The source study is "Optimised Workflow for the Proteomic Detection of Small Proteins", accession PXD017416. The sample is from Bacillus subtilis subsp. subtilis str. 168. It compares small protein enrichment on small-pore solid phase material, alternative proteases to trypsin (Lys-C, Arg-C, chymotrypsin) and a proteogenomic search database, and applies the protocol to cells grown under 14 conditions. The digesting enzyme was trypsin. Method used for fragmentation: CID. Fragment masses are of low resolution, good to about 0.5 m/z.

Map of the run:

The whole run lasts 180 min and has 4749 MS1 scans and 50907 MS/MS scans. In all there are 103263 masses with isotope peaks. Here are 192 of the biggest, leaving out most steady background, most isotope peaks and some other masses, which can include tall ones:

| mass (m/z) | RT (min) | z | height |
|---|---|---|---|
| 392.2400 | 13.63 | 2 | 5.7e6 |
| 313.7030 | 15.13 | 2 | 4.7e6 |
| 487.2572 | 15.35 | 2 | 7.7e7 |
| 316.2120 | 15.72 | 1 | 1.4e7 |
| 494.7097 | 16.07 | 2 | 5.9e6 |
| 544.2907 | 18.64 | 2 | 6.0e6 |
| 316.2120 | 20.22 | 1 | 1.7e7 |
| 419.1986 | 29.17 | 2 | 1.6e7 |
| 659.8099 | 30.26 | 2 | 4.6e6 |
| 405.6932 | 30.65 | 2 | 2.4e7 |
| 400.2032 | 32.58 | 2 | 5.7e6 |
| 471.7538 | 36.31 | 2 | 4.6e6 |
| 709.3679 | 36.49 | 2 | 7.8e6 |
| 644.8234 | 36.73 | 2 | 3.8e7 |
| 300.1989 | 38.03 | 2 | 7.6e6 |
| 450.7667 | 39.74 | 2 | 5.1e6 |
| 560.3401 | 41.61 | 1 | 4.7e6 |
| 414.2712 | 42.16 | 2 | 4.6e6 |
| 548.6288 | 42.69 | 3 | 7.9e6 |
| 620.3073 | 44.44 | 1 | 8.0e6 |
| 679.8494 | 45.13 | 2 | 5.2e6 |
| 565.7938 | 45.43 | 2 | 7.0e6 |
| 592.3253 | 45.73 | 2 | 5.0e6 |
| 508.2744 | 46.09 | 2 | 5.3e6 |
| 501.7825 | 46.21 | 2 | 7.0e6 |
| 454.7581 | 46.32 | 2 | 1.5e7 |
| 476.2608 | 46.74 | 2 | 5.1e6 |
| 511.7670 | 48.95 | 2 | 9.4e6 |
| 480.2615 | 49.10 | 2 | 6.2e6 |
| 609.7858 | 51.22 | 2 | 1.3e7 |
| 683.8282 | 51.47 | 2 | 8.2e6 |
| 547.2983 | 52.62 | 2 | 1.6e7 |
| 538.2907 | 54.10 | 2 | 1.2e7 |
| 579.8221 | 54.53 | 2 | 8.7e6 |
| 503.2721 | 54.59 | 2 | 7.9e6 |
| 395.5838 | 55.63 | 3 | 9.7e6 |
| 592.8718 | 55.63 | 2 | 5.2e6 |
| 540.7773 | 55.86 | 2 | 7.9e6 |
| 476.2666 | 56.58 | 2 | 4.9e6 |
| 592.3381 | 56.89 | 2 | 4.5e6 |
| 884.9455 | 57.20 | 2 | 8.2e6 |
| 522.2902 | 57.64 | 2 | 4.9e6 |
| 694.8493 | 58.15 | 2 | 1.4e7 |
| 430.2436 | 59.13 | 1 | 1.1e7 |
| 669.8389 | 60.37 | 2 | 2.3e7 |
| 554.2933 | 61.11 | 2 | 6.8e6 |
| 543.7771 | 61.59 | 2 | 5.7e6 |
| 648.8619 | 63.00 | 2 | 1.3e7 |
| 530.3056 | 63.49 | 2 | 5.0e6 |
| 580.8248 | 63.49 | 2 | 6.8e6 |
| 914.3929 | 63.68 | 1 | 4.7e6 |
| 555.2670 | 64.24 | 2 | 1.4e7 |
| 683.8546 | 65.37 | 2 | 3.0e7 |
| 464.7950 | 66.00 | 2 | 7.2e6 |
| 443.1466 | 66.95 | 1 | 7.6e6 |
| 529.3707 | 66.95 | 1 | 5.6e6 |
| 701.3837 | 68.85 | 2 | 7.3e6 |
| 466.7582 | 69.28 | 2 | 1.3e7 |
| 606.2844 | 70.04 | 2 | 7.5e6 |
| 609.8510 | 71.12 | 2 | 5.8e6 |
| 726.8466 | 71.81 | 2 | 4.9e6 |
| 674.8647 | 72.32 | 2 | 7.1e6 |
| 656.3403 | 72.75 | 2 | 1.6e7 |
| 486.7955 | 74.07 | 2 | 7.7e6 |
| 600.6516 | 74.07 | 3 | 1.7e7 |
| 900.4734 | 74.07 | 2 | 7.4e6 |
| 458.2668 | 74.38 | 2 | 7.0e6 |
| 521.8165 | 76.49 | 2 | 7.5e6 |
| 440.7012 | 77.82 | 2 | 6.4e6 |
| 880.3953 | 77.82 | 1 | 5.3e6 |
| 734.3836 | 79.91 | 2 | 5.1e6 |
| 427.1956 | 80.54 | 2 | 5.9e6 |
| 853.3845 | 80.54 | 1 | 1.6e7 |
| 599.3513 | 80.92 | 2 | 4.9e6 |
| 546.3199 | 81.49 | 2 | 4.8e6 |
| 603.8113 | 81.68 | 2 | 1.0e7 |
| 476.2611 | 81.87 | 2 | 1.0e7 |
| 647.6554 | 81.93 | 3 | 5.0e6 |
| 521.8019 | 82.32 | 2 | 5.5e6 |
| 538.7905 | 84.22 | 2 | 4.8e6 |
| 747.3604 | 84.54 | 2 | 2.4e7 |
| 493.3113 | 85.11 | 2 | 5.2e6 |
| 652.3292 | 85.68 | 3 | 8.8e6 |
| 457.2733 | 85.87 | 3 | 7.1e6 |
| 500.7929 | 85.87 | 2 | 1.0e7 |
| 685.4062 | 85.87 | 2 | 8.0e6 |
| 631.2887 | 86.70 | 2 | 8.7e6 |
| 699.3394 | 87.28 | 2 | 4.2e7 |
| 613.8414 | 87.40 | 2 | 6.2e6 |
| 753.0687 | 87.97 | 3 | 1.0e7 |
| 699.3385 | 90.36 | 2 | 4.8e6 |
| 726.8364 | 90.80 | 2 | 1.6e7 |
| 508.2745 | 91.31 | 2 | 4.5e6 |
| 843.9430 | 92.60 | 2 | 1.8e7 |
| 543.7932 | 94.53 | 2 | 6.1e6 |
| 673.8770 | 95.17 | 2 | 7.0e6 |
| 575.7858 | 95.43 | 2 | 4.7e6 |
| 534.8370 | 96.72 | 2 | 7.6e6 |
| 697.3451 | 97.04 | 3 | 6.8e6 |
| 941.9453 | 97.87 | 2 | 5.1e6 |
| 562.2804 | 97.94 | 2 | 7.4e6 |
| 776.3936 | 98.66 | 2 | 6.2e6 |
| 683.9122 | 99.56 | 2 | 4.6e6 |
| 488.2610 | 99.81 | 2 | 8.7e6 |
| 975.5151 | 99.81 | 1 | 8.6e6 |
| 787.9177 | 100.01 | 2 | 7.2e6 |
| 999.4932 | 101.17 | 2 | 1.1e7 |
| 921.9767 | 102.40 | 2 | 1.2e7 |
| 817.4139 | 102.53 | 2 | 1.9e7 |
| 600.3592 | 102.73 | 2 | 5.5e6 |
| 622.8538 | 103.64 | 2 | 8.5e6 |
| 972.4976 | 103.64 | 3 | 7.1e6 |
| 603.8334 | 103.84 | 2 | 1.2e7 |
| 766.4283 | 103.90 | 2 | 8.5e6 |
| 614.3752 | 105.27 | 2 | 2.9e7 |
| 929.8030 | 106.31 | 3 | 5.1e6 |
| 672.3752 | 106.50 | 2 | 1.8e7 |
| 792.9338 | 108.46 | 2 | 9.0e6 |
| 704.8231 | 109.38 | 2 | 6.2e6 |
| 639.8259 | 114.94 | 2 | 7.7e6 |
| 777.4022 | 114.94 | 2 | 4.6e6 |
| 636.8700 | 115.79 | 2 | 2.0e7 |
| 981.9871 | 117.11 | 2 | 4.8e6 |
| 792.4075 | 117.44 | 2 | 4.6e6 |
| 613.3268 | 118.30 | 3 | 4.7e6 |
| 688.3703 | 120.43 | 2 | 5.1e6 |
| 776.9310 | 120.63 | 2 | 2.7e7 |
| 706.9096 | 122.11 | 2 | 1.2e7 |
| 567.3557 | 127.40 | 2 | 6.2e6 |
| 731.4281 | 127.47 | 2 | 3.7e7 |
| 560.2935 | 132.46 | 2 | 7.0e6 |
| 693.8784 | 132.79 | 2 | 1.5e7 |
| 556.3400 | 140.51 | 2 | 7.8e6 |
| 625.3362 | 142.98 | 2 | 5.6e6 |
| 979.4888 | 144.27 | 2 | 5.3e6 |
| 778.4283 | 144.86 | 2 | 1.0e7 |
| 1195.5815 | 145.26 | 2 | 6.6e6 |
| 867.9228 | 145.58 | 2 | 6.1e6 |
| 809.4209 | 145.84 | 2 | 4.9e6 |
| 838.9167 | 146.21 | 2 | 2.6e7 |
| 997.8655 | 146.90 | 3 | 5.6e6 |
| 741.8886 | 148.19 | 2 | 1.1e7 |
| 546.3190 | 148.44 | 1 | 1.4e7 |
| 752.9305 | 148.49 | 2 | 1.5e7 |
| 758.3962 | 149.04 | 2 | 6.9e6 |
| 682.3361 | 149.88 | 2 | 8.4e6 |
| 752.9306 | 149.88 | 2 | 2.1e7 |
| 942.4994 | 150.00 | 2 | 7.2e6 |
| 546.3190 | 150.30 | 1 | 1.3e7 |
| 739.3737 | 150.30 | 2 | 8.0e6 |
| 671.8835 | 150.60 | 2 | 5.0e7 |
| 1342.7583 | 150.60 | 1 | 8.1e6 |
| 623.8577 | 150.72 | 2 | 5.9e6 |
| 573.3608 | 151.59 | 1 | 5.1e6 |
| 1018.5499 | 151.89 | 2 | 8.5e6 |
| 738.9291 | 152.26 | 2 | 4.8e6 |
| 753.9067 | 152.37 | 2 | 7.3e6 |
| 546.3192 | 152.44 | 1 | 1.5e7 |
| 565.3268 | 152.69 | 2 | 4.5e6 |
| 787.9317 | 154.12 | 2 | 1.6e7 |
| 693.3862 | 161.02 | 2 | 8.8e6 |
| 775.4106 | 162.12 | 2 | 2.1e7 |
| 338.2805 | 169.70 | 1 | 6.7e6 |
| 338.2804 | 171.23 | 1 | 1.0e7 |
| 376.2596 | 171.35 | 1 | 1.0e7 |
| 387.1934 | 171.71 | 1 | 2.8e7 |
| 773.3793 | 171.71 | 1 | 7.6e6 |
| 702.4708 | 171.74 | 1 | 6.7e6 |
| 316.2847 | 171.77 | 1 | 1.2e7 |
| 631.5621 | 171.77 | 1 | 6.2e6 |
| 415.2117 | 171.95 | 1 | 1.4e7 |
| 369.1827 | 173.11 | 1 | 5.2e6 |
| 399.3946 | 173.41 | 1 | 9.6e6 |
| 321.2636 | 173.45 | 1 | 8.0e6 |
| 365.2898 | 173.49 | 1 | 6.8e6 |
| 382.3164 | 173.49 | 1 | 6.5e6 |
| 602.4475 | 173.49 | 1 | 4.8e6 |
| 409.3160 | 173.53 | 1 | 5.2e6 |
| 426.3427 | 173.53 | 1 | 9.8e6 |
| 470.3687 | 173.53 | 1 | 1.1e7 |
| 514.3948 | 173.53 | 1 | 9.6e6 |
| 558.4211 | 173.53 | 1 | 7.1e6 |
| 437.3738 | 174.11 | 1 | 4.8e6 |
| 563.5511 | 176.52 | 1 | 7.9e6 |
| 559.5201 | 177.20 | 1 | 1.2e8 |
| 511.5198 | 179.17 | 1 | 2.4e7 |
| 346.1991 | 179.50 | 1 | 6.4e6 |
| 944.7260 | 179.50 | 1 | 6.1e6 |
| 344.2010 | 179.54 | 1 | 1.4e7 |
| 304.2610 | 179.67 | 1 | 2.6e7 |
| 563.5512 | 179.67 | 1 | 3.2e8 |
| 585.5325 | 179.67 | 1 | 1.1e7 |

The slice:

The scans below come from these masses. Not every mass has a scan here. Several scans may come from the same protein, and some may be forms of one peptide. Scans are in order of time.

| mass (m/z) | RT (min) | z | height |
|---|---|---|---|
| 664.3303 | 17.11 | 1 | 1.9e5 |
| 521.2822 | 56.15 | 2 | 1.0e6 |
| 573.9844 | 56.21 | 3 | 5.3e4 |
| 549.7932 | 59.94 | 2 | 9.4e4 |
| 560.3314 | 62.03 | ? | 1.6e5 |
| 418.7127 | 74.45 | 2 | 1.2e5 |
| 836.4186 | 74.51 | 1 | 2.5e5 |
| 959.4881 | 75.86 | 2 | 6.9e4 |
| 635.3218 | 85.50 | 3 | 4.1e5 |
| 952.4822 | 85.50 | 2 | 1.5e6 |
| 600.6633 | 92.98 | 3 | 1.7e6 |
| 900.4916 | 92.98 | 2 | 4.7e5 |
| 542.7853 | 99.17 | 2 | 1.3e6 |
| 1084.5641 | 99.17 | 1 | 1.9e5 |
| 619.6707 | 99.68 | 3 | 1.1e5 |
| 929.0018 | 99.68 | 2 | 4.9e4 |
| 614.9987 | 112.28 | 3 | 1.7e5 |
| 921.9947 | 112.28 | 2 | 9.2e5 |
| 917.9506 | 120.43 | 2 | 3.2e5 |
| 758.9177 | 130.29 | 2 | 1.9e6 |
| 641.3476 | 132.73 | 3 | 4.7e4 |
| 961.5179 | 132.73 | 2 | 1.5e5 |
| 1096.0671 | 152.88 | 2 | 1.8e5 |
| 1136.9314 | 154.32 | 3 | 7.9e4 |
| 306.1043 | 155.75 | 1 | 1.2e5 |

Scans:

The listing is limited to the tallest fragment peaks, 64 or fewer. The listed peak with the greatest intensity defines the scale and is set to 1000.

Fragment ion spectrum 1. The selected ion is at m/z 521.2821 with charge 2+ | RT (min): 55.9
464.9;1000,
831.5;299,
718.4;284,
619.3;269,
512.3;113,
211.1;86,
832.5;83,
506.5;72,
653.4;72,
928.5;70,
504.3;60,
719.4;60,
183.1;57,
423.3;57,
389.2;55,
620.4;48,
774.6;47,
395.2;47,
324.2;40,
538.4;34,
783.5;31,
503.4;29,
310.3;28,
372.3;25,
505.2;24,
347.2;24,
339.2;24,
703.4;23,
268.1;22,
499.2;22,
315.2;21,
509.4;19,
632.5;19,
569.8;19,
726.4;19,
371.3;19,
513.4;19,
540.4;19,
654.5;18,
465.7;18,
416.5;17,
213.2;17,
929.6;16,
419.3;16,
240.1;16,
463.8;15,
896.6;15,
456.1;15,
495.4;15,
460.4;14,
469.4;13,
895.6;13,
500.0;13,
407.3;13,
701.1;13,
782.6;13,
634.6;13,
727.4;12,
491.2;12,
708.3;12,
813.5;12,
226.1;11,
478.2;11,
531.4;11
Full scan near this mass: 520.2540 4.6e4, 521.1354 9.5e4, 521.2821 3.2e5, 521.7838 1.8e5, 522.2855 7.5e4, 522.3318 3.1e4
Candidates:
- LPLVDDQNK - secure
Source protein: Inosine-5'-monophosphate dehydrogenase (guaB, P21879)
Labelled peaks: 389.2 y3, 504.3 y4, 619.3 y5, 310.3 y5²⁺, 718.4 y6, 831.5 y7, 928.5 y8, 464.9 y8²⁺, 211.1 b2, 324.2 b3, 423.3 b4, 538.4 b5, 653.4 b6, 372.3 y3-NH3, 183.1 a2, 512.3 parent-H2O²⁺, 505.2 y4+i, 620.4 y5+i, 654.5 b6+i, 719.4 y6+i, 832.5 y7+i, 929.6 y8+i

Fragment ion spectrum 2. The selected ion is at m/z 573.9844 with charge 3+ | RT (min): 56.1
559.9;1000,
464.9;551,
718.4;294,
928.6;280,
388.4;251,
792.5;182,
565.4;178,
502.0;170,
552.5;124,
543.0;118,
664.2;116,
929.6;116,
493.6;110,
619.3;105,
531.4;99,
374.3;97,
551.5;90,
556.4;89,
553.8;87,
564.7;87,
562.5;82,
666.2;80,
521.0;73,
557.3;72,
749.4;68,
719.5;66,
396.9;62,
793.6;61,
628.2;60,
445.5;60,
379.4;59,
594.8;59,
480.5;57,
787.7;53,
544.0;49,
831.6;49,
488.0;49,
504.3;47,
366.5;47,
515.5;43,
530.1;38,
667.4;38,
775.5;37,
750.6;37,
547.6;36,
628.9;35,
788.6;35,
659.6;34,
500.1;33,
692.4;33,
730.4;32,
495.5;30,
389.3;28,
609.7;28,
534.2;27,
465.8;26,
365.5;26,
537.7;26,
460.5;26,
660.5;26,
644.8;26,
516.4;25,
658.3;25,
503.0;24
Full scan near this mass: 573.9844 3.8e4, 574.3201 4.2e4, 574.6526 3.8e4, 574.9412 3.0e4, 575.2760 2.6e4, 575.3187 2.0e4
Relative to scan 1, this peptide measures about 678.38 Da heavier. Shared peaks include scan 1's y4, y5, y6, y8 and y8²⁺.
Candidates:
- (+43.01)-HKIEKLPLVDDQNK - uncertain
- HKIEK(+43.01)LPLVDDQNK - outside chance
- HK(+43.01)IEKLPLVDDQNK - outside chance
The site of the modification is ambiguous.
Source protein: Inosine-5'-monophosphate dehydrogenase (guaB, P21879)
Labelled peaks, assuming the first: 504.3 y4, 619.3 y5, 718.4 y6, 928.6 y8, 464.9 y8²⁺, 792.5 b6, 502.0 b8²⁺, 551.5 b9²⁺, 775.5 b6-NH3, 719.5 y6+i, 793.6 b6+i, 929.6 y8+i

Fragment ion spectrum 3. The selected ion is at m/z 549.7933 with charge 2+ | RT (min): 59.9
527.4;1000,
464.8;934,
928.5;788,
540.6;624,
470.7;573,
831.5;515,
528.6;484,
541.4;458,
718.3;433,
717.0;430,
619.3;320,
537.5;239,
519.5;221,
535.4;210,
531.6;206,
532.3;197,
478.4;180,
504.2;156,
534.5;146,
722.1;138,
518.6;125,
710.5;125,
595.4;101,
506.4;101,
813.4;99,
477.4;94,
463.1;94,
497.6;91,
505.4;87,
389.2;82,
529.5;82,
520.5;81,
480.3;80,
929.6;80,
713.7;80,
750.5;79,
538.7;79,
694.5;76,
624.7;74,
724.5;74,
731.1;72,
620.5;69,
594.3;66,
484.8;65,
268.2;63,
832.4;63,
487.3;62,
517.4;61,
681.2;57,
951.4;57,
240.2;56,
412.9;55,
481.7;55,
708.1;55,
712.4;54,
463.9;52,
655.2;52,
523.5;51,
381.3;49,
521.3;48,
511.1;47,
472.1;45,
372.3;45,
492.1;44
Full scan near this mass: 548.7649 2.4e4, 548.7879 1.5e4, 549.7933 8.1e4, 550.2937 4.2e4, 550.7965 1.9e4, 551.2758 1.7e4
Relative to scan 1, this peptide measures about 57.02 Da heavier. Recurring here: that scan's y3, y4, y5, y6, y7, y8 and y8²⁺. Shifted by that mass: that scan's b2 to 268.2, b3 to 381.3, b4 to 480.3, b5 to 595.4, b6 to 710.5.
Candidates:
- (+57.02)-LPLVDDQNK - favoured
Source protein: Inosine-5'-monophosphate dehydrogenase (guaB, P21879), if the peptide is right
Labelled peaks: 389.2 y3, 504.2 y4, 619.3 y5, 718.3 y6, 831.5 y7, 928.5 y8, 464.8 y8²⁺, 268.2 b2, 381.3 b3, 480.3 b4, 595.4 b5, 710.5 b6, 372.3 y3-NH3, 813.4 y7-H2O, 240.2 a2, 540.6 parent-H2O²⁺, 832.4 y7+i, 929.6 y8+i

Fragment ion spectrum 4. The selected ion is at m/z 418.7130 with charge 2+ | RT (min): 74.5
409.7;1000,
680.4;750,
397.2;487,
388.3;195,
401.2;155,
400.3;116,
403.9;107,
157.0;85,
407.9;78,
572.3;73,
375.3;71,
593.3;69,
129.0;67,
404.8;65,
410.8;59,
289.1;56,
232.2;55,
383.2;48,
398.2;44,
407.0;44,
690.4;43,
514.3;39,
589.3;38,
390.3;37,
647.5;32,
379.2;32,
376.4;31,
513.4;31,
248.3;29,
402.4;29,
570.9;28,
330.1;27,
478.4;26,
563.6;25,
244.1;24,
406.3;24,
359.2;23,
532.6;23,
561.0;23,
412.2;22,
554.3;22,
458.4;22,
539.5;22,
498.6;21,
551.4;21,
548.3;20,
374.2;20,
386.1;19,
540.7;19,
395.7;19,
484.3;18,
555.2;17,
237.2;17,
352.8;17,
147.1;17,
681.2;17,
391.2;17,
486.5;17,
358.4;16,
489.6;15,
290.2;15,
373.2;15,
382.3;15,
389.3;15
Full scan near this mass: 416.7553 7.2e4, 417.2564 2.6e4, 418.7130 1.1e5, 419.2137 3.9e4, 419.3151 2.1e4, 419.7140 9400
Candidates:
- (+43.01)-ISDVMTK - probable
Source protein: Inosine-5'-monophosphate dehydrogenase (guaB, P21879)
Labelled peaks: 248.3 y2, 379.2 y3, 593.3 y5, 680.4 y6, 157.0 b1, 244.1 b2, 359.2 b3, 458.4 b4, 589.3 b5, 690.4 b6, 409.7 parent-H2O²⁺, 681.2 y6+i

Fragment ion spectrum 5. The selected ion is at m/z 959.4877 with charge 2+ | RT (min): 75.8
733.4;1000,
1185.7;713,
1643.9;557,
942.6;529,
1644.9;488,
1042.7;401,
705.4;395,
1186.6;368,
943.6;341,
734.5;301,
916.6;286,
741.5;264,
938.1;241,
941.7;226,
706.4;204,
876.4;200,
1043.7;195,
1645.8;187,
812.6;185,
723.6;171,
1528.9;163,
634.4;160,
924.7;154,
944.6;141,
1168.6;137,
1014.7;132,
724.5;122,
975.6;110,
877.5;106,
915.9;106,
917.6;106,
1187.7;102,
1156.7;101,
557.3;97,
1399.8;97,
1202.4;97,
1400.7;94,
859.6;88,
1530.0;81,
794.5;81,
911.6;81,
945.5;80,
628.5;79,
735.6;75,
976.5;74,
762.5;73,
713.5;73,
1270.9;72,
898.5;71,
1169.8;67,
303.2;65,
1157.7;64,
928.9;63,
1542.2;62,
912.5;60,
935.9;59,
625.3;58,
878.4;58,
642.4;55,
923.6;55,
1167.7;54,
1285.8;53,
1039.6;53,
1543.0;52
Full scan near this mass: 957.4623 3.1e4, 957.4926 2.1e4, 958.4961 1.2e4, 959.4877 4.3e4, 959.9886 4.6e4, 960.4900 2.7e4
Candidates:
- (+57.02)-YRISGVPIVNNEEDQK - outside chance
Source protein: Inosine-5'-monophosphate dehydrogenase (guaB, P21879), if the peptide is right
Labelled peaks: 762.5 y6, 876.4 y7, 975.6 y8, 1185.7 y10, 634.4 b5, 733.4 b6, 1042.7 b9, 1156.7 b10, 1270.9 b11, 1399.8 b12, 1528.9 b13, 1643.9 b14, 1167.7 y10-H2O, 1168.6 y10-NH3, 812.6 b7-H2O, 705.4 a6, 1014.7 a9, 734.5 b6+i, 877.5 y7+i, 976.5 y8+i, 1043.7 b9+i, 1157.7 b10+i, 1169.8 y10-NH3+i, 1186.6 y10+i, 1400.7 b12+i, 1530.0 b13+i, 1644.9 b14+i

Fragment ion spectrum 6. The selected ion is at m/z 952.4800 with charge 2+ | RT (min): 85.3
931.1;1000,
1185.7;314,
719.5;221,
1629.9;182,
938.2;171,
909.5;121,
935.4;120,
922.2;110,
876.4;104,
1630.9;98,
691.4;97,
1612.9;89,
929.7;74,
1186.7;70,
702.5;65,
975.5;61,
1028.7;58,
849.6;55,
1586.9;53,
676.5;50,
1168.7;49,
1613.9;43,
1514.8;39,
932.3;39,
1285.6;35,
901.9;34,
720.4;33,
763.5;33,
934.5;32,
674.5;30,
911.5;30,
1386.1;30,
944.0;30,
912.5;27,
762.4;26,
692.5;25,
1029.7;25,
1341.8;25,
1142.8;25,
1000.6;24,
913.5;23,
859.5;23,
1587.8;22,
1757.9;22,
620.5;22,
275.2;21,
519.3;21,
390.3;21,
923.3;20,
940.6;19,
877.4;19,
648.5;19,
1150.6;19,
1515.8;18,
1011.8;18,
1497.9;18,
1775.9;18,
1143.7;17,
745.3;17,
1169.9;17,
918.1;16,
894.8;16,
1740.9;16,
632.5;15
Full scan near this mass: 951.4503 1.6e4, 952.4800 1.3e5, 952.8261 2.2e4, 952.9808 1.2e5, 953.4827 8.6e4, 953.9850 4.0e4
Candidates:
- (+43.01)-YRISGVPIVNNEEDQK - probable
Source protein: Inosine-5'-monophosphate dehydrogenase (guaB, P21879)
Labelled peaks: 275.2 y2, 390.3 y3, 519.3 y4, 648.5 y5, 762.4 y6, 876.4 y7, 975.5 y8, 1185.7 y10, 1341.8 y12, 849.6 y15²⁺, 620.5 b5, 719.5 b6, 929.7 b8, 1028.7 b9, 1142.8 b10, 1514.8 b13, 1629.9 b14, 1757.9 b15, 859.5 y7-NH3, 1168.7 y10-NH3, 702.5 b6-NH3, 911.5 b8-H2O, 1612.9 b14-NH3, 1740.9 b15-NH3, 691.4 a6, 1000.6 a9, 720.4 b6+i, 877.4 y7+i, 1029.7 b9+i, 1143.7 b10+i, 1169.9 y10-NH3+i, 1186.7 y10+i, 1515.8 b13+i, 1613.9 b14-NH3+i, 1630.9 b14+i

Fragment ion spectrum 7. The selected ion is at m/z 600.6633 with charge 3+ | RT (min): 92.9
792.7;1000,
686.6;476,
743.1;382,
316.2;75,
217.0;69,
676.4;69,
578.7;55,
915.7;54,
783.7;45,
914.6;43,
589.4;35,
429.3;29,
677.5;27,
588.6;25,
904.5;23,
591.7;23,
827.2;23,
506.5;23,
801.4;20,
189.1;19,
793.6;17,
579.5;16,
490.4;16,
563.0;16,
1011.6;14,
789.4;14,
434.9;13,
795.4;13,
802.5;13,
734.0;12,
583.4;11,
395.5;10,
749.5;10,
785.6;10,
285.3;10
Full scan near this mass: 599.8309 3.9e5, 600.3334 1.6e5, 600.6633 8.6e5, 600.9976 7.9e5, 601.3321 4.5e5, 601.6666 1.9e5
Candidates:
- SEVLPRDVDLSVELTK - secure
Source protein: Inosine-5'-monophosphate dehydrogenase (guaB, P21879)
Labelled peaks: 490.4 y4, 589.4 y5, 676.4 y6, 904.5 y8, 686.6 y12²⁺, 743.1 y13²⁺, 792.7 y14²⁺, 217.0 b2, 316.2 b3, 429.3 b4, 506.5 b9²⁺, 783.7 y14-H2O²⁺

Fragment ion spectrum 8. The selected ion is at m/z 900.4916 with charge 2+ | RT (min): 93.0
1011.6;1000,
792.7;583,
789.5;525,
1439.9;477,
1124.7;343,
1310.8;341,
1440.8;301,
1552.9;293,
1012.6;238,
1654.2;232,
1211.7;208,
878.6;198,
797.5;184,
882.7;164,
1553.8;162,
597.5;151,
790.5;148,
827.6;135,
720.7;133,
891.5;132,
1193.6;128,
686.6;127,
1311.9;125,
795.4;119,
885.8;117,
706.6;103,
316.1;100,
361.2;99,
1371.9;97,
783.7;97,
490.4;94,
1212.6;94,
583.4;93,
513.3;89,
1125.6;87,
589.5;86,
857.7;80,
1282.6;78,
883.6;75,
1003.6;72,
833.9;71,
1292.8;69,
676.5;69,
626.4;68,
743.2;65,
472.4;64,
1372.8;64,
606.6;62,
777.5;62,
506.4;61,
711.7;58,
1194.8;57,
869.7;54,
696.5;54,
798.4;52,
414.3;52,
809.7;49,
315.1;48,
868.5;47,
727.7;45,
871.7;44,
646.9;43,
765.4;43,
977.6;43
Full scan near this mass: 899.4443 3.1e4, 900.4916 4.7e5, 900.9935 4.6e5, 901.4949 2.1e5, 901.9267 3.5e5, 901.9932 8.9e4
The same neutral mass as scan 7, at another charge and at about the same time. Shared peaks include scan 7's b3, b9²⁺, y4, y5, y6, y12²⁺, y13²⁺ and y14²⁺.
Candidates:
- SEVLPRDVDLSVELTK - secure
Source protein: Inosine-5'-monophosphate dehydrogenase (guaB, P21879)
Labelled peaks: 361.2 y3, 490.4 y4, 589.5 y5, 676.5 y6, 789.5 y7, 1003.6 y9, 1371.9 y12, 686.6 y12²⁺, 743.2 y13²⁺, 792.7 y14²⁺, 316.1 b3, 797.5 b7, 1011.6 b9, 506.4 b9²⁺, 1124.7 b10, 1211.7 b11, 606.6 b11²⁺, 1310.8 b12, 1439.9 b13, 720.7 b13²⁺, 1552.9 b14, 827.6 b15²⁺, 472.4 y4-H2O, 783.7 y14-H2O²⁺, 878.6 b8-H2O, 1292.8 b12-H2O, 868.5 a8, 891.5 parent-H2O²⁺, 790.5 y7+i, 798.4 b7+i, 1012.6 b9+i, 1125.6 b10+i, 1212.6 b11+i, 1311.9 b12+i, 1372.8 y12+i, 1440.8 b13+i, 1553.8 b14+i

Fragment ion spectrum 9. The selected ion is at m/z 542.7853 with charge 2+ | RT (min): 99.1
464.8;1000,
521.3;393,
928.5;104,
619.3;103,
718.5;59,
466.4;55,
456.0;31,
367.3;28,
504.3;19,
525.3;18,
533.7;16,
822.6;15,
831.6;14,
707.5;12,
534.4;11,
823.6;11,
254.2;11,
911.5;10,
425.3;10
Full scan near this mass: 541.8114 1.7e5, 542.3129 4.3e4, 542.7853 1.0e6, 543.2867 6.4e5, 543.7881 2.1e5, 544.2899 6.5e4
Relative to scan 1, the neutral mass is about 43.01 Da heavier. The peaks in common include scan 1's y5, y6, y8 and y8²⁺. Shifted by that mass: that scan's b2 to 254.2, b3 to 367.3, b4 to 466.4.
Candidates:
- (+43.01)-LPLVDDQNK - probable
Source protein: Inosine-5'-monophosphate dehydrogenase (guaB, P21879)
Labelled peaks: 619.3 y5, 718.5 y6, 928.5 y8, 464.8 y8²⁺, 254.2 b2, 367.3 b3, 466.4 b4, 456.0 y8-H2O²⁺

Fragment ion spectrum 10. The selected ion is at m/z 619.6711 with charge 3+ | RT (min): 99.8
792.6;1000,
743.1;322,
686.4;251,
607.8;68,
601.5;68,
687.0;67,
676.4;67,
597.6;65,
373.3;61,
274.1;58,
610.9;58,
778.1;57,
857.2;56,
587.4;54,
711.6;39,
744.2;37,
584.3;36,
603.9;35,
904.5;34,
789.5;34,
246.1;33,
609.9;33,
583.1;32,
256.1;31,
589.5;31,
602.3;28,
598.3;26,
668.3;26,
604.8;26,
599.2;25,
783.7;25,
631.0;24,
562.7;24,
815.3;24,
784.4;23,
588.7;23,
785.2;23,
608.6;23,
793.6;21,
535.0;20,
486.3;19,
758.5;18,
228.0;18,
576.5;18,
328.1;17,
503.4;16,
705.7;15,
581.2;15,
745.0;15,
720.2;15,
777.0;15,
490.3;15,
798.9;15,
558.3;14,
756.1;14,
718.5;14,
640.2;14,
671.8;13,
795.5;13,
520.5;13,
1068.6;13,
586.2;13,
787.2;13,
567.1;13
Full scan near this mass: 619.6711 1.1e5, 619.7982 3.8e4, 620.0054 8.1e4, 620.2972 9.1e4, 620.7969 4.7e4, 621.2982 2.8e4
Compared with scan 8, this peptide measures about 57.02 Da heavier. The peaks in common include scan 8's y5, y6, y7, y12²⁺, y13²⁺ and y14²⁺. Shifted by that mass: that scan's b3 to 373.3.
Candidates:
- (+57.02)-SEVLPRDVDLSVELTK - probable
Source protein: Inosine-5'-monophosphate dehydrogenase (guaB, P21879)
Labelled peaks: 589.5 y5, 676.4 y6, 789.5 y7, 904.5 y8, 686.4 y12²⁺, 743.1 y13²⁺, 792.6 y14²⁺, 857.2 y15²⁺, 274.1 b2, 373.3 b3, 256.1 b2-H2O

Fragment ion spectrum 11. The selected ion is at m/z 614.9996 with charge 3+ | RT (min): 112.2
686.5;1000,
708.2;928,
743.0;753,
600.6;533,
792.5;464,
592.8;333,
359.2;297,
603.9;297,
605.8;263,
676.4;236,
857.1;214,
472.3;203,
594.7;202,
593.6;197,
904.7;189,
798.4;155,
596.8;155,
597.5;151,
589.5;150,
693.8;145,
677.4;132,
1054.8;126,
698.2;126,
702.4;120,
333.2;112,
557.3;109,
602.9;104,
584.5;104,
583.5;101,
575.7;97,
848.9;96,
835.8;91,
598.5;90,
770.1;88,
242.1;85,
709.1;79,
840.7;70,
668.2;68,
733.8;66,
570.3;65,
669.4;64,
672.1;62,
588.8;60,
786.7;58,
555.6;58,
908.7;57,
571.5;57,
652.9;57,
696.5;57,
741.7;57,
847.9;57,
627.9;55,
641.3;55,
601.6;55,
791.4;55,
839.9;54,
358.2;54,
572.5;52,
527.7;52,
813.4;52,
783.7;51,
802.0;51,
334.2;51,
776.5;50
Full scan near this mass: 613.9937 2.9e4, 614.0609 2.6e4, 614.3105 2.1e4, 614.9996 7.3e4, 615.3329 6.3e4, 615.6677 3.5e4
Compared with scan 10, this peptide measures about 14.01 Da lighter. The peaks in common include that scan's y5, y6, y8, y12²⁺, y13²⁺, y14²⁺ and y15²⁺. Shifted by that mass: that scan's b3 to 359.2.
Candidates:
- (+43.01)-SEVLPRDVDLSVELTK - probable
Source protein: Inosine-5'-monophosphate dehydrogenase (guaB, P21879)
Labelled peaks: 589.5 y5, 676.4 y6, 904.7 y8, 686.5 y12²⁺, 743.0 y13²⁺, 792.5 y14²⁺, 857.1 y15²⁺, 359.2 b3, 472.3 b4, 1054.8 b9, 584.5 b10²⁺, 627.9 b11²⁺, 798.4 b14²⁺, 848.9 b15²⁺, 242.1 b2-H2O

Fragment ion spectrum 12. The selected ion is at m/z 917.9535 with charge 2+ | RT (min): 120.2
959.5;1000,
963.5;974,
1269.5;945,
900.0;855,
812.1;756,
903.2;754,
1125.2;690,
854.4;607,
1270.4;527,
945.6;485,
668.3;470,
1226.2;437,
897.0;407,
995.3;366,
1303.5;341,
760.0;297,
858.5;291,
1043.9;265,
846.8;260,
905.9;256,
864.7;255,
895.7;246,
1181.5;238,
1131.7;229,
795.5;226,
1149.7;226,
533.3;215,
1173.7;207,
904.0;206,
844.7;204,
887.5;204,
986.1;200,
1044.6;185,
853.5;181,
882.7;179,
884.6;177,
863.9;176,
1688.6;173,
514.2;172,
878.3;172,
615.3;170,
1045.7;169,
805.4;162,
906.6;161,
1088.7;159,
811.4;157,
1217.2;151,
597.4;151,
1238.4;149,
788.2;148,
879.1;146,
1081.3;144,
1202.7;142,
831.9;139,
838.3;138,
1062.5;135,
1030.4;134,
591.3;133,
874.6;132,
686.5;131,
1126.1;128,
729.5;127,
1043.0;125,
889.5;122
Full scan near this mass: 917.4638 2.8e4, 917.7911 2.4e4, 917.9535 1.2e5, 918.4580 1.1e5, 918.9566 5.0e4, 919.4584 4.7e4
Candidates:
- (+43.01)-EELVTASVGTTLDEAEK - probable
Source protein: Inosine-5'-monophosphate dehydrogenase (guaB, P21879)
Labelled peaks: 591.3 y5, 805.4 y7, 906.6 y8, 963.5 y9, 1062.5 y10, 1149.7 y11, 831.9 y16²⁺, 514.2 b4, 615.3 b5, 686.5 b6, 1030.4 b10, 1131.7 b11, 1688.6 b16, 889.5 y8-NH3, 1202.7 y12-H2O, 597.4 b5-H2O, 668.3 b6-H2O, 854.4 b8-H2O

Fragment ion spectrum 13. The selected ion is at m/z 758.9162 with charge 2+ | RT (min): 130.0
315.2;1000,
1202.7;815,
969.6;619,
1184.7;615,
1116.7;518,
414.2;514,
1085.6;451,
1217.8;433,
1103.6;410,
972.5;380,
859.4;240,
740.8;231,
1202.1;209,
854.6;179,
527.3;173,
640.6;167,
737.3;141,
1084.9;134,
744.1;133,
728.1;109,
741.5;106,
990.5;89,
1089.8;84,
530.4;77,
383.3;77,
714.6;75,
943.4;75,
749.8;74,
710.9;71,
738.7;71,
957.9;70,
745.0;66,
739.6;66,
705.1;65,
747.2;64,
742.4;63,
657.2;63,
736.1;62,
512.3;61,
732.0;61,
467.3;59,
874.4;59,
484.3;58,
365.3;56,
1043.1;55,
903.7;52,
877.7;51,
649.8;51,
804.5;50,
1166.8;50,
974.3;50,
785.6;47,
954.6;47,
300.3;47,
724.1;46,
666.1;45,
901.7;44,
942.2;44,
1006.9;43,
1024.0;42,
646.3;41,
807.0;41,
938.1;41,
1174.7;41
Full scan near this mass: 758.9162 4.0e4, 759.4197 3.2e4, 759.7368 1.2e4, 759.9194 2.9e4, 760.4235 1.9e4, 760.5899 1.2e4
Candidates:
- EGLTFDDVLLVPAK - secure
Source protein: Inosine-5'-monophosphate dehydrogenase (guaB, P21879)
Labelled peaks: 315.2 y3, 414.2 y4, 527.3 y5, 640.6 y6, 854.6 y8, 969.6 y9, 1116.7 y10, 1217.8 y11, 666.1 y12²⁺, 300.3 b3, 990.5 b9, 1103.6 b10, 1202.7 b11, 383.3 b4-H2O, 530.4 b5-H2O, 859.4 b8-H2O, 972.5 b9-H2O, 1085.6 b10-H2O, 1184.7 b11-H2O, 1174.7 a11

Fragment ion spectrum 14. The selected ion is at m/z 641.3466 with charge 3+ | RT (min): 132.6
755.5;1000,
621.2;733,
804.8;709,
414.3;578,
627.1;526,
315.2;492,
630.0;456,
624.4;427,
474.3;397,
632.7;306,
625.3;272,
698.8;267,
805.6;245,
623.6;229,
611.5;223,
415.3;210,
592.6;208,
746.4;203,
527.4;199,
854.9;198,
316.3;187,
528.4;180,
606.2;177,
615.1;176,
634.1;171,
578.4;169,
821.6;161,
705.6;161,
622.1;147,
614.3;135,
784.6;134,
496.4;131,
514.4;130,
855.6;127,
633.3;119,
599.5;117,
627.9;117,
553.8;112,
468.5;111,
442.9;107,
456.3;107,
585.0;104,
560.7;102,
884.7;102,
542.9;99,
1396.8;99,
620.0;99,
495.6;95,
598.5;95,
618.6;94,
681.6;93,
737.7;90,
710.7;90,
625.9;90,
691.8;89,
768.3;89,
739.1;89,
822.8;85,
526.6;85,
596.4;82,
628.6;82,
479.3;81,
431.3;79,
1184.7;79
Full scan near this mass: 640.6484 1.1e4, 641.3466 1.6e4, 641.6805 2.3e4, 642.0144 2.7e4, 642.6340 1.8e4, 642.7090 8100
Relative to scan 13, the neutral mass is about 405.20 Da heavier. The peaks in common include that scan's y3, y4 and y5.
Candidates:
- (+43.01)-FSKEGLTFDDVLLVPAK - favoured
Source protein: Inosine-5'-monophosphate dehydrogenase (guaB, P21879), if the peptide is right
Labelled peaks: 315.2 y3, 414.3 y4, 527.4 y5, 578.4 y16³⁺, 592.6 b10²⁺, 804.8 b14²⁺, 468.5 b8-H2O²⁺, 415.3 y4+i

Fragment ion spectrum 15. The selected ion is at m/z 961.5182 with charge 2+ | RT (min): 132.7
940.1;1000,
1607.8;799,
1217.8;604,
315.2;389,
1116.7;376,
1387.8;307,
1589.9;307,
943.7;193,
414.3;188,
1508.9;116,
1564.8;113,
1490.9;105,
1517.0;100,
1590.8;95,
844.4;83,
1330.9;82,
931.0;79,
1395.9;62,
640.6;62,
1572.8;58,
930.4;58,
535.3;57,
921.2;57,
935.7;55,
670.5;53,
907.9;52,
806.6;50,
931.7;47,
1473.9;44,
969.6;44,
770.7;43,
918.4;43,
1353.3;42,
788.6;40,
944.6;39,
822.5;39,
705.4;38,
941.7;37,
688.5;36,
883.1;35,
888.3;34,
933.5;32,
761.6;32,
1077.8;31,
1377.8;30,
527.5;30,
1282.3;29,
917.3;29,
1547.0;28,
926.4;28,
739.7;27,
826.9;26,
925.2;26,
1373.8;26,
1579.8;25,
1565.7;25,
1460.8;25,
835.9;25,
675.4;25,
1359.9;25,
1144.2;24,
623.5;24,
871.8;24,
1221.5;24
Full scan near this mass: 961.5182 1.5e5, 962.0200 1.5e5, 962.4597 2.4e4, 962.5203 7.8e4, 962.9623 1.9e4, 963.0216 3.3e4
Against scan 13, the neutral mass is about 405.20 Da heavier. Recurring here: that scan's y3, y4, y5, y6, y9, y10 and y11. Moved by the same mass: that scan's b3 to 705.4 (b6 here), b9 to 1395.9 (b12 here), b10 to 1508.9 (b13 here), b11 to 1607.8 (b14 here).
Candidates:
- FSK(+43.01)EGLTFDDVLLVPAK - probable
- (+43.01)-FSKEGLTFDDVLLVPAK - outside chance
The site of the modification is ambiguous.
Source protein: Inosine-5'-monophosphate dehydrogenase (guaB, P21879)
Labelled peaks, assuming the first: 315.2 y3, 414.3 y4, 527.5 y5, 640.6 y6, 739.7 y7, 969.6 y9, 1116.7 y10, 1217.8 y11, 1330.9 y12, 1387.8 y13, 1517.0 y14, 535.3 b4, 705.4 b6, 806.6 b7, 1395.9 b12, 1508.9 b13, 1607.8 b14, 623.5 y6-NH3, 688.5 b6-NH3, 788.6 b7-H2O, 935.7 b8-H2O, 1377.8 b12-H2O, 1490.9 b13-H2O, 1589.9 b14-H2O, 1590.8 b14-H2O+i

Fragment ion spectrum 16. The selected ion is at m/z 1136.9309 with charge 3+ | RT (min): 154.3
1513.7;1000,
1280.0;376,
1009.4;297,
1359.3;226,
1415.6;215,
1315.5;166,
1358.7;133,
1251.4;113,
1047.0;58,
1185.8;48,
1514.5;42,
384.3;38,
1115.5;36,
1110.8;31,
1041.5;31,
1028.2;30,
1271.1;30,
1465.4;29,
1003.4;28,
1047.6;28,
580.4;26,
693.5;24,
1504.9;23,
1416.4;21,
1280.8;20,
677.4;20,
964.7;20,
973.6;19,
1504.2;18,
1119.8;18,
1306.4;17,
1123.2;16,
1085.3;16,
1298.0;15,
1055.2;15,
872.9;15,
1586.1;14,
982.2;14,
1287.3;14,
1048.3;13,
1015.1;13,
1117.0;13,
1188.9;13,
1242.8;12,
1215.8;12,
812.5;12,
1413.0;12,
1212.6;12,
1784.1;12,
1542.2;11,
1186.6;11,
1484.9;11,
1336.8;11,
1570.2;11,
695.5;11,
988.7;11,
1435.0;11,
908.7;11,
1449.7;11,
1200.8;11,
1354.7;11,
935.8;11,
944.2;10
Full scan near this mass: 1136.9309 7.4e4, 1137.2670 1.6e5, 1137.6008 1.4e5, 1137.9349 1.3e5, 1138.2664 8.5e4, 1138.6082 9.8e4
Candidates:
- (+43.01)-LNIPVISAGMDTVTESAMAIAMARQGGLGIIHK - uncertain
Source protein: Inosine-5'-monophosphate dehydrogenase (guaB, P21879), if the peptide is right
Labelled peaks: 1028.2 y20²⁺, 1185.8 y23²⁺, 1251.4 y24²⁺, 1280.0 y25²⁺, 1315.5 y26²⁺, 1358.7 y27²⁺, 1415.6 y28²⁺, 1513.7 y30²⁺, 1009.4 y30³⁺, 1047.0 y31³⁺, 384.3 b3, 580.4 b5, 693.5 b6

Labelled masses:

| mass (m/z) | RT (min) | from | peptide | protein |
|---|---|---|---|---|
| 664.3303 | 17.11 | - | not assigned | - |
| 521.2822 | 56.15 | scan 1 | LPLVDDQNK | guaB |
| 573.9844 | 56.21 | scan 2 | (+43.01)-HKIEKLPLVDDQNK (site uncertain) | guaB |
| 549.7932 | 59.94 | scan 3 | (+57.02)-LPLVDDQNK (uncertain) | guaB, if the peptide is right |
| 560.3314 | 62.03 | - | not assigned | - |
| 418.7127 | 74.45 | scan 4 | (+43.01)-ISDVMTK | guaB |
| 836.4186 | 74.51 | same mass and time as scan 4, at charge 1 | (+43.01)-ISDVMTK | guaB |
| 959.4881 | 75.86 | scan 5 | (+57.02)-YRISGVPIVNNEEDQK (only a guess) | guaB, if the peptide is right |
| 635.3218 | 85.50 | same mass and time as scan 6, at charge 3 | (+43.01)-YRISGVPIVNNEEDQK | guaB |
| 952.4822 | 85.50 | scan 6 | (+43.01)-YRISGVPIVNNEEDQK | guaB |
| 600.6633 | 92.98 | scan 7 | SEVLPRDVDLSVELTK | guaB |
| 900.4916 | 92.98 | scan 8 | SEVLPRDVDLSVELTK | guaB |
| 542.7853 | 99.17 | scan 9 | (+43.01)-LPLVDDQNK | guaB |
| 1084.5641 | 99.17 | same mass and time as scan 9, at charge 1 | (+43.01)-LPLVDDQNK | guaB |
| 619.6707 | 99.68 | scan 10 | (+57.02)-SEVLPRDVDLSVELTK | guaB |
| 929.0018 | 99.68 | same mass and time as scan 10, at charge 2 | (+57.02)-SEVLPRDVDLSVELTK | guaB |
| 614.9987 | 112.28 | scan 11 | (+43.01)-SEVLPRDVDLSVELTK | guaB |
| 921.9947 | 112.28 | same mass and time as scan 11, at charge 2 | (+43.01)-SEVLPRDVDLSVELTK | guaB |
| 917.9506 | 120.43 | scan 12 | (+43.01)-EELVTASVGTTLDEAEK | guaB |
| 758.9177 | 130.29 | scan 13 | EGLTFDDVLLVPAK | guaB |
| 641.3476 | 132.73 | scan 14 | (+43.01)-FSKEGLTFDDVLLVPAK (uncertain) | guaB, if the peptide is right |
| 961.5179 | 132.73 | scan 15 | FSK(+43.01)EGLTFDDVLLVPAK (site uncertain) | guaB |
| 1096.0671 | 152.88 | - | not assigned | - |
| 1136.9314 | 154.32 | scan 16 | (+43.01)-LNIPVISAGMDTVTESAMAIAMARQGGLGIIHK (only a guess) | guaB, if the peptide is right |
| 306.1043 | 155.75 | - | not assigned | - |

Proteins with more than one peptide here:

- Scans 1, 2, 4, 6, 7, 8, 9, 10, 11, 12, 13 and 15: 8 peptides of Inosine-5'-monophosphate dehydrogenase (guaB, P21879). These scans cover residues 6-38, 118-133, 153-176 and 181-194 of its 488 residues. Scans 3, 5, 14 and 16 may belong here too.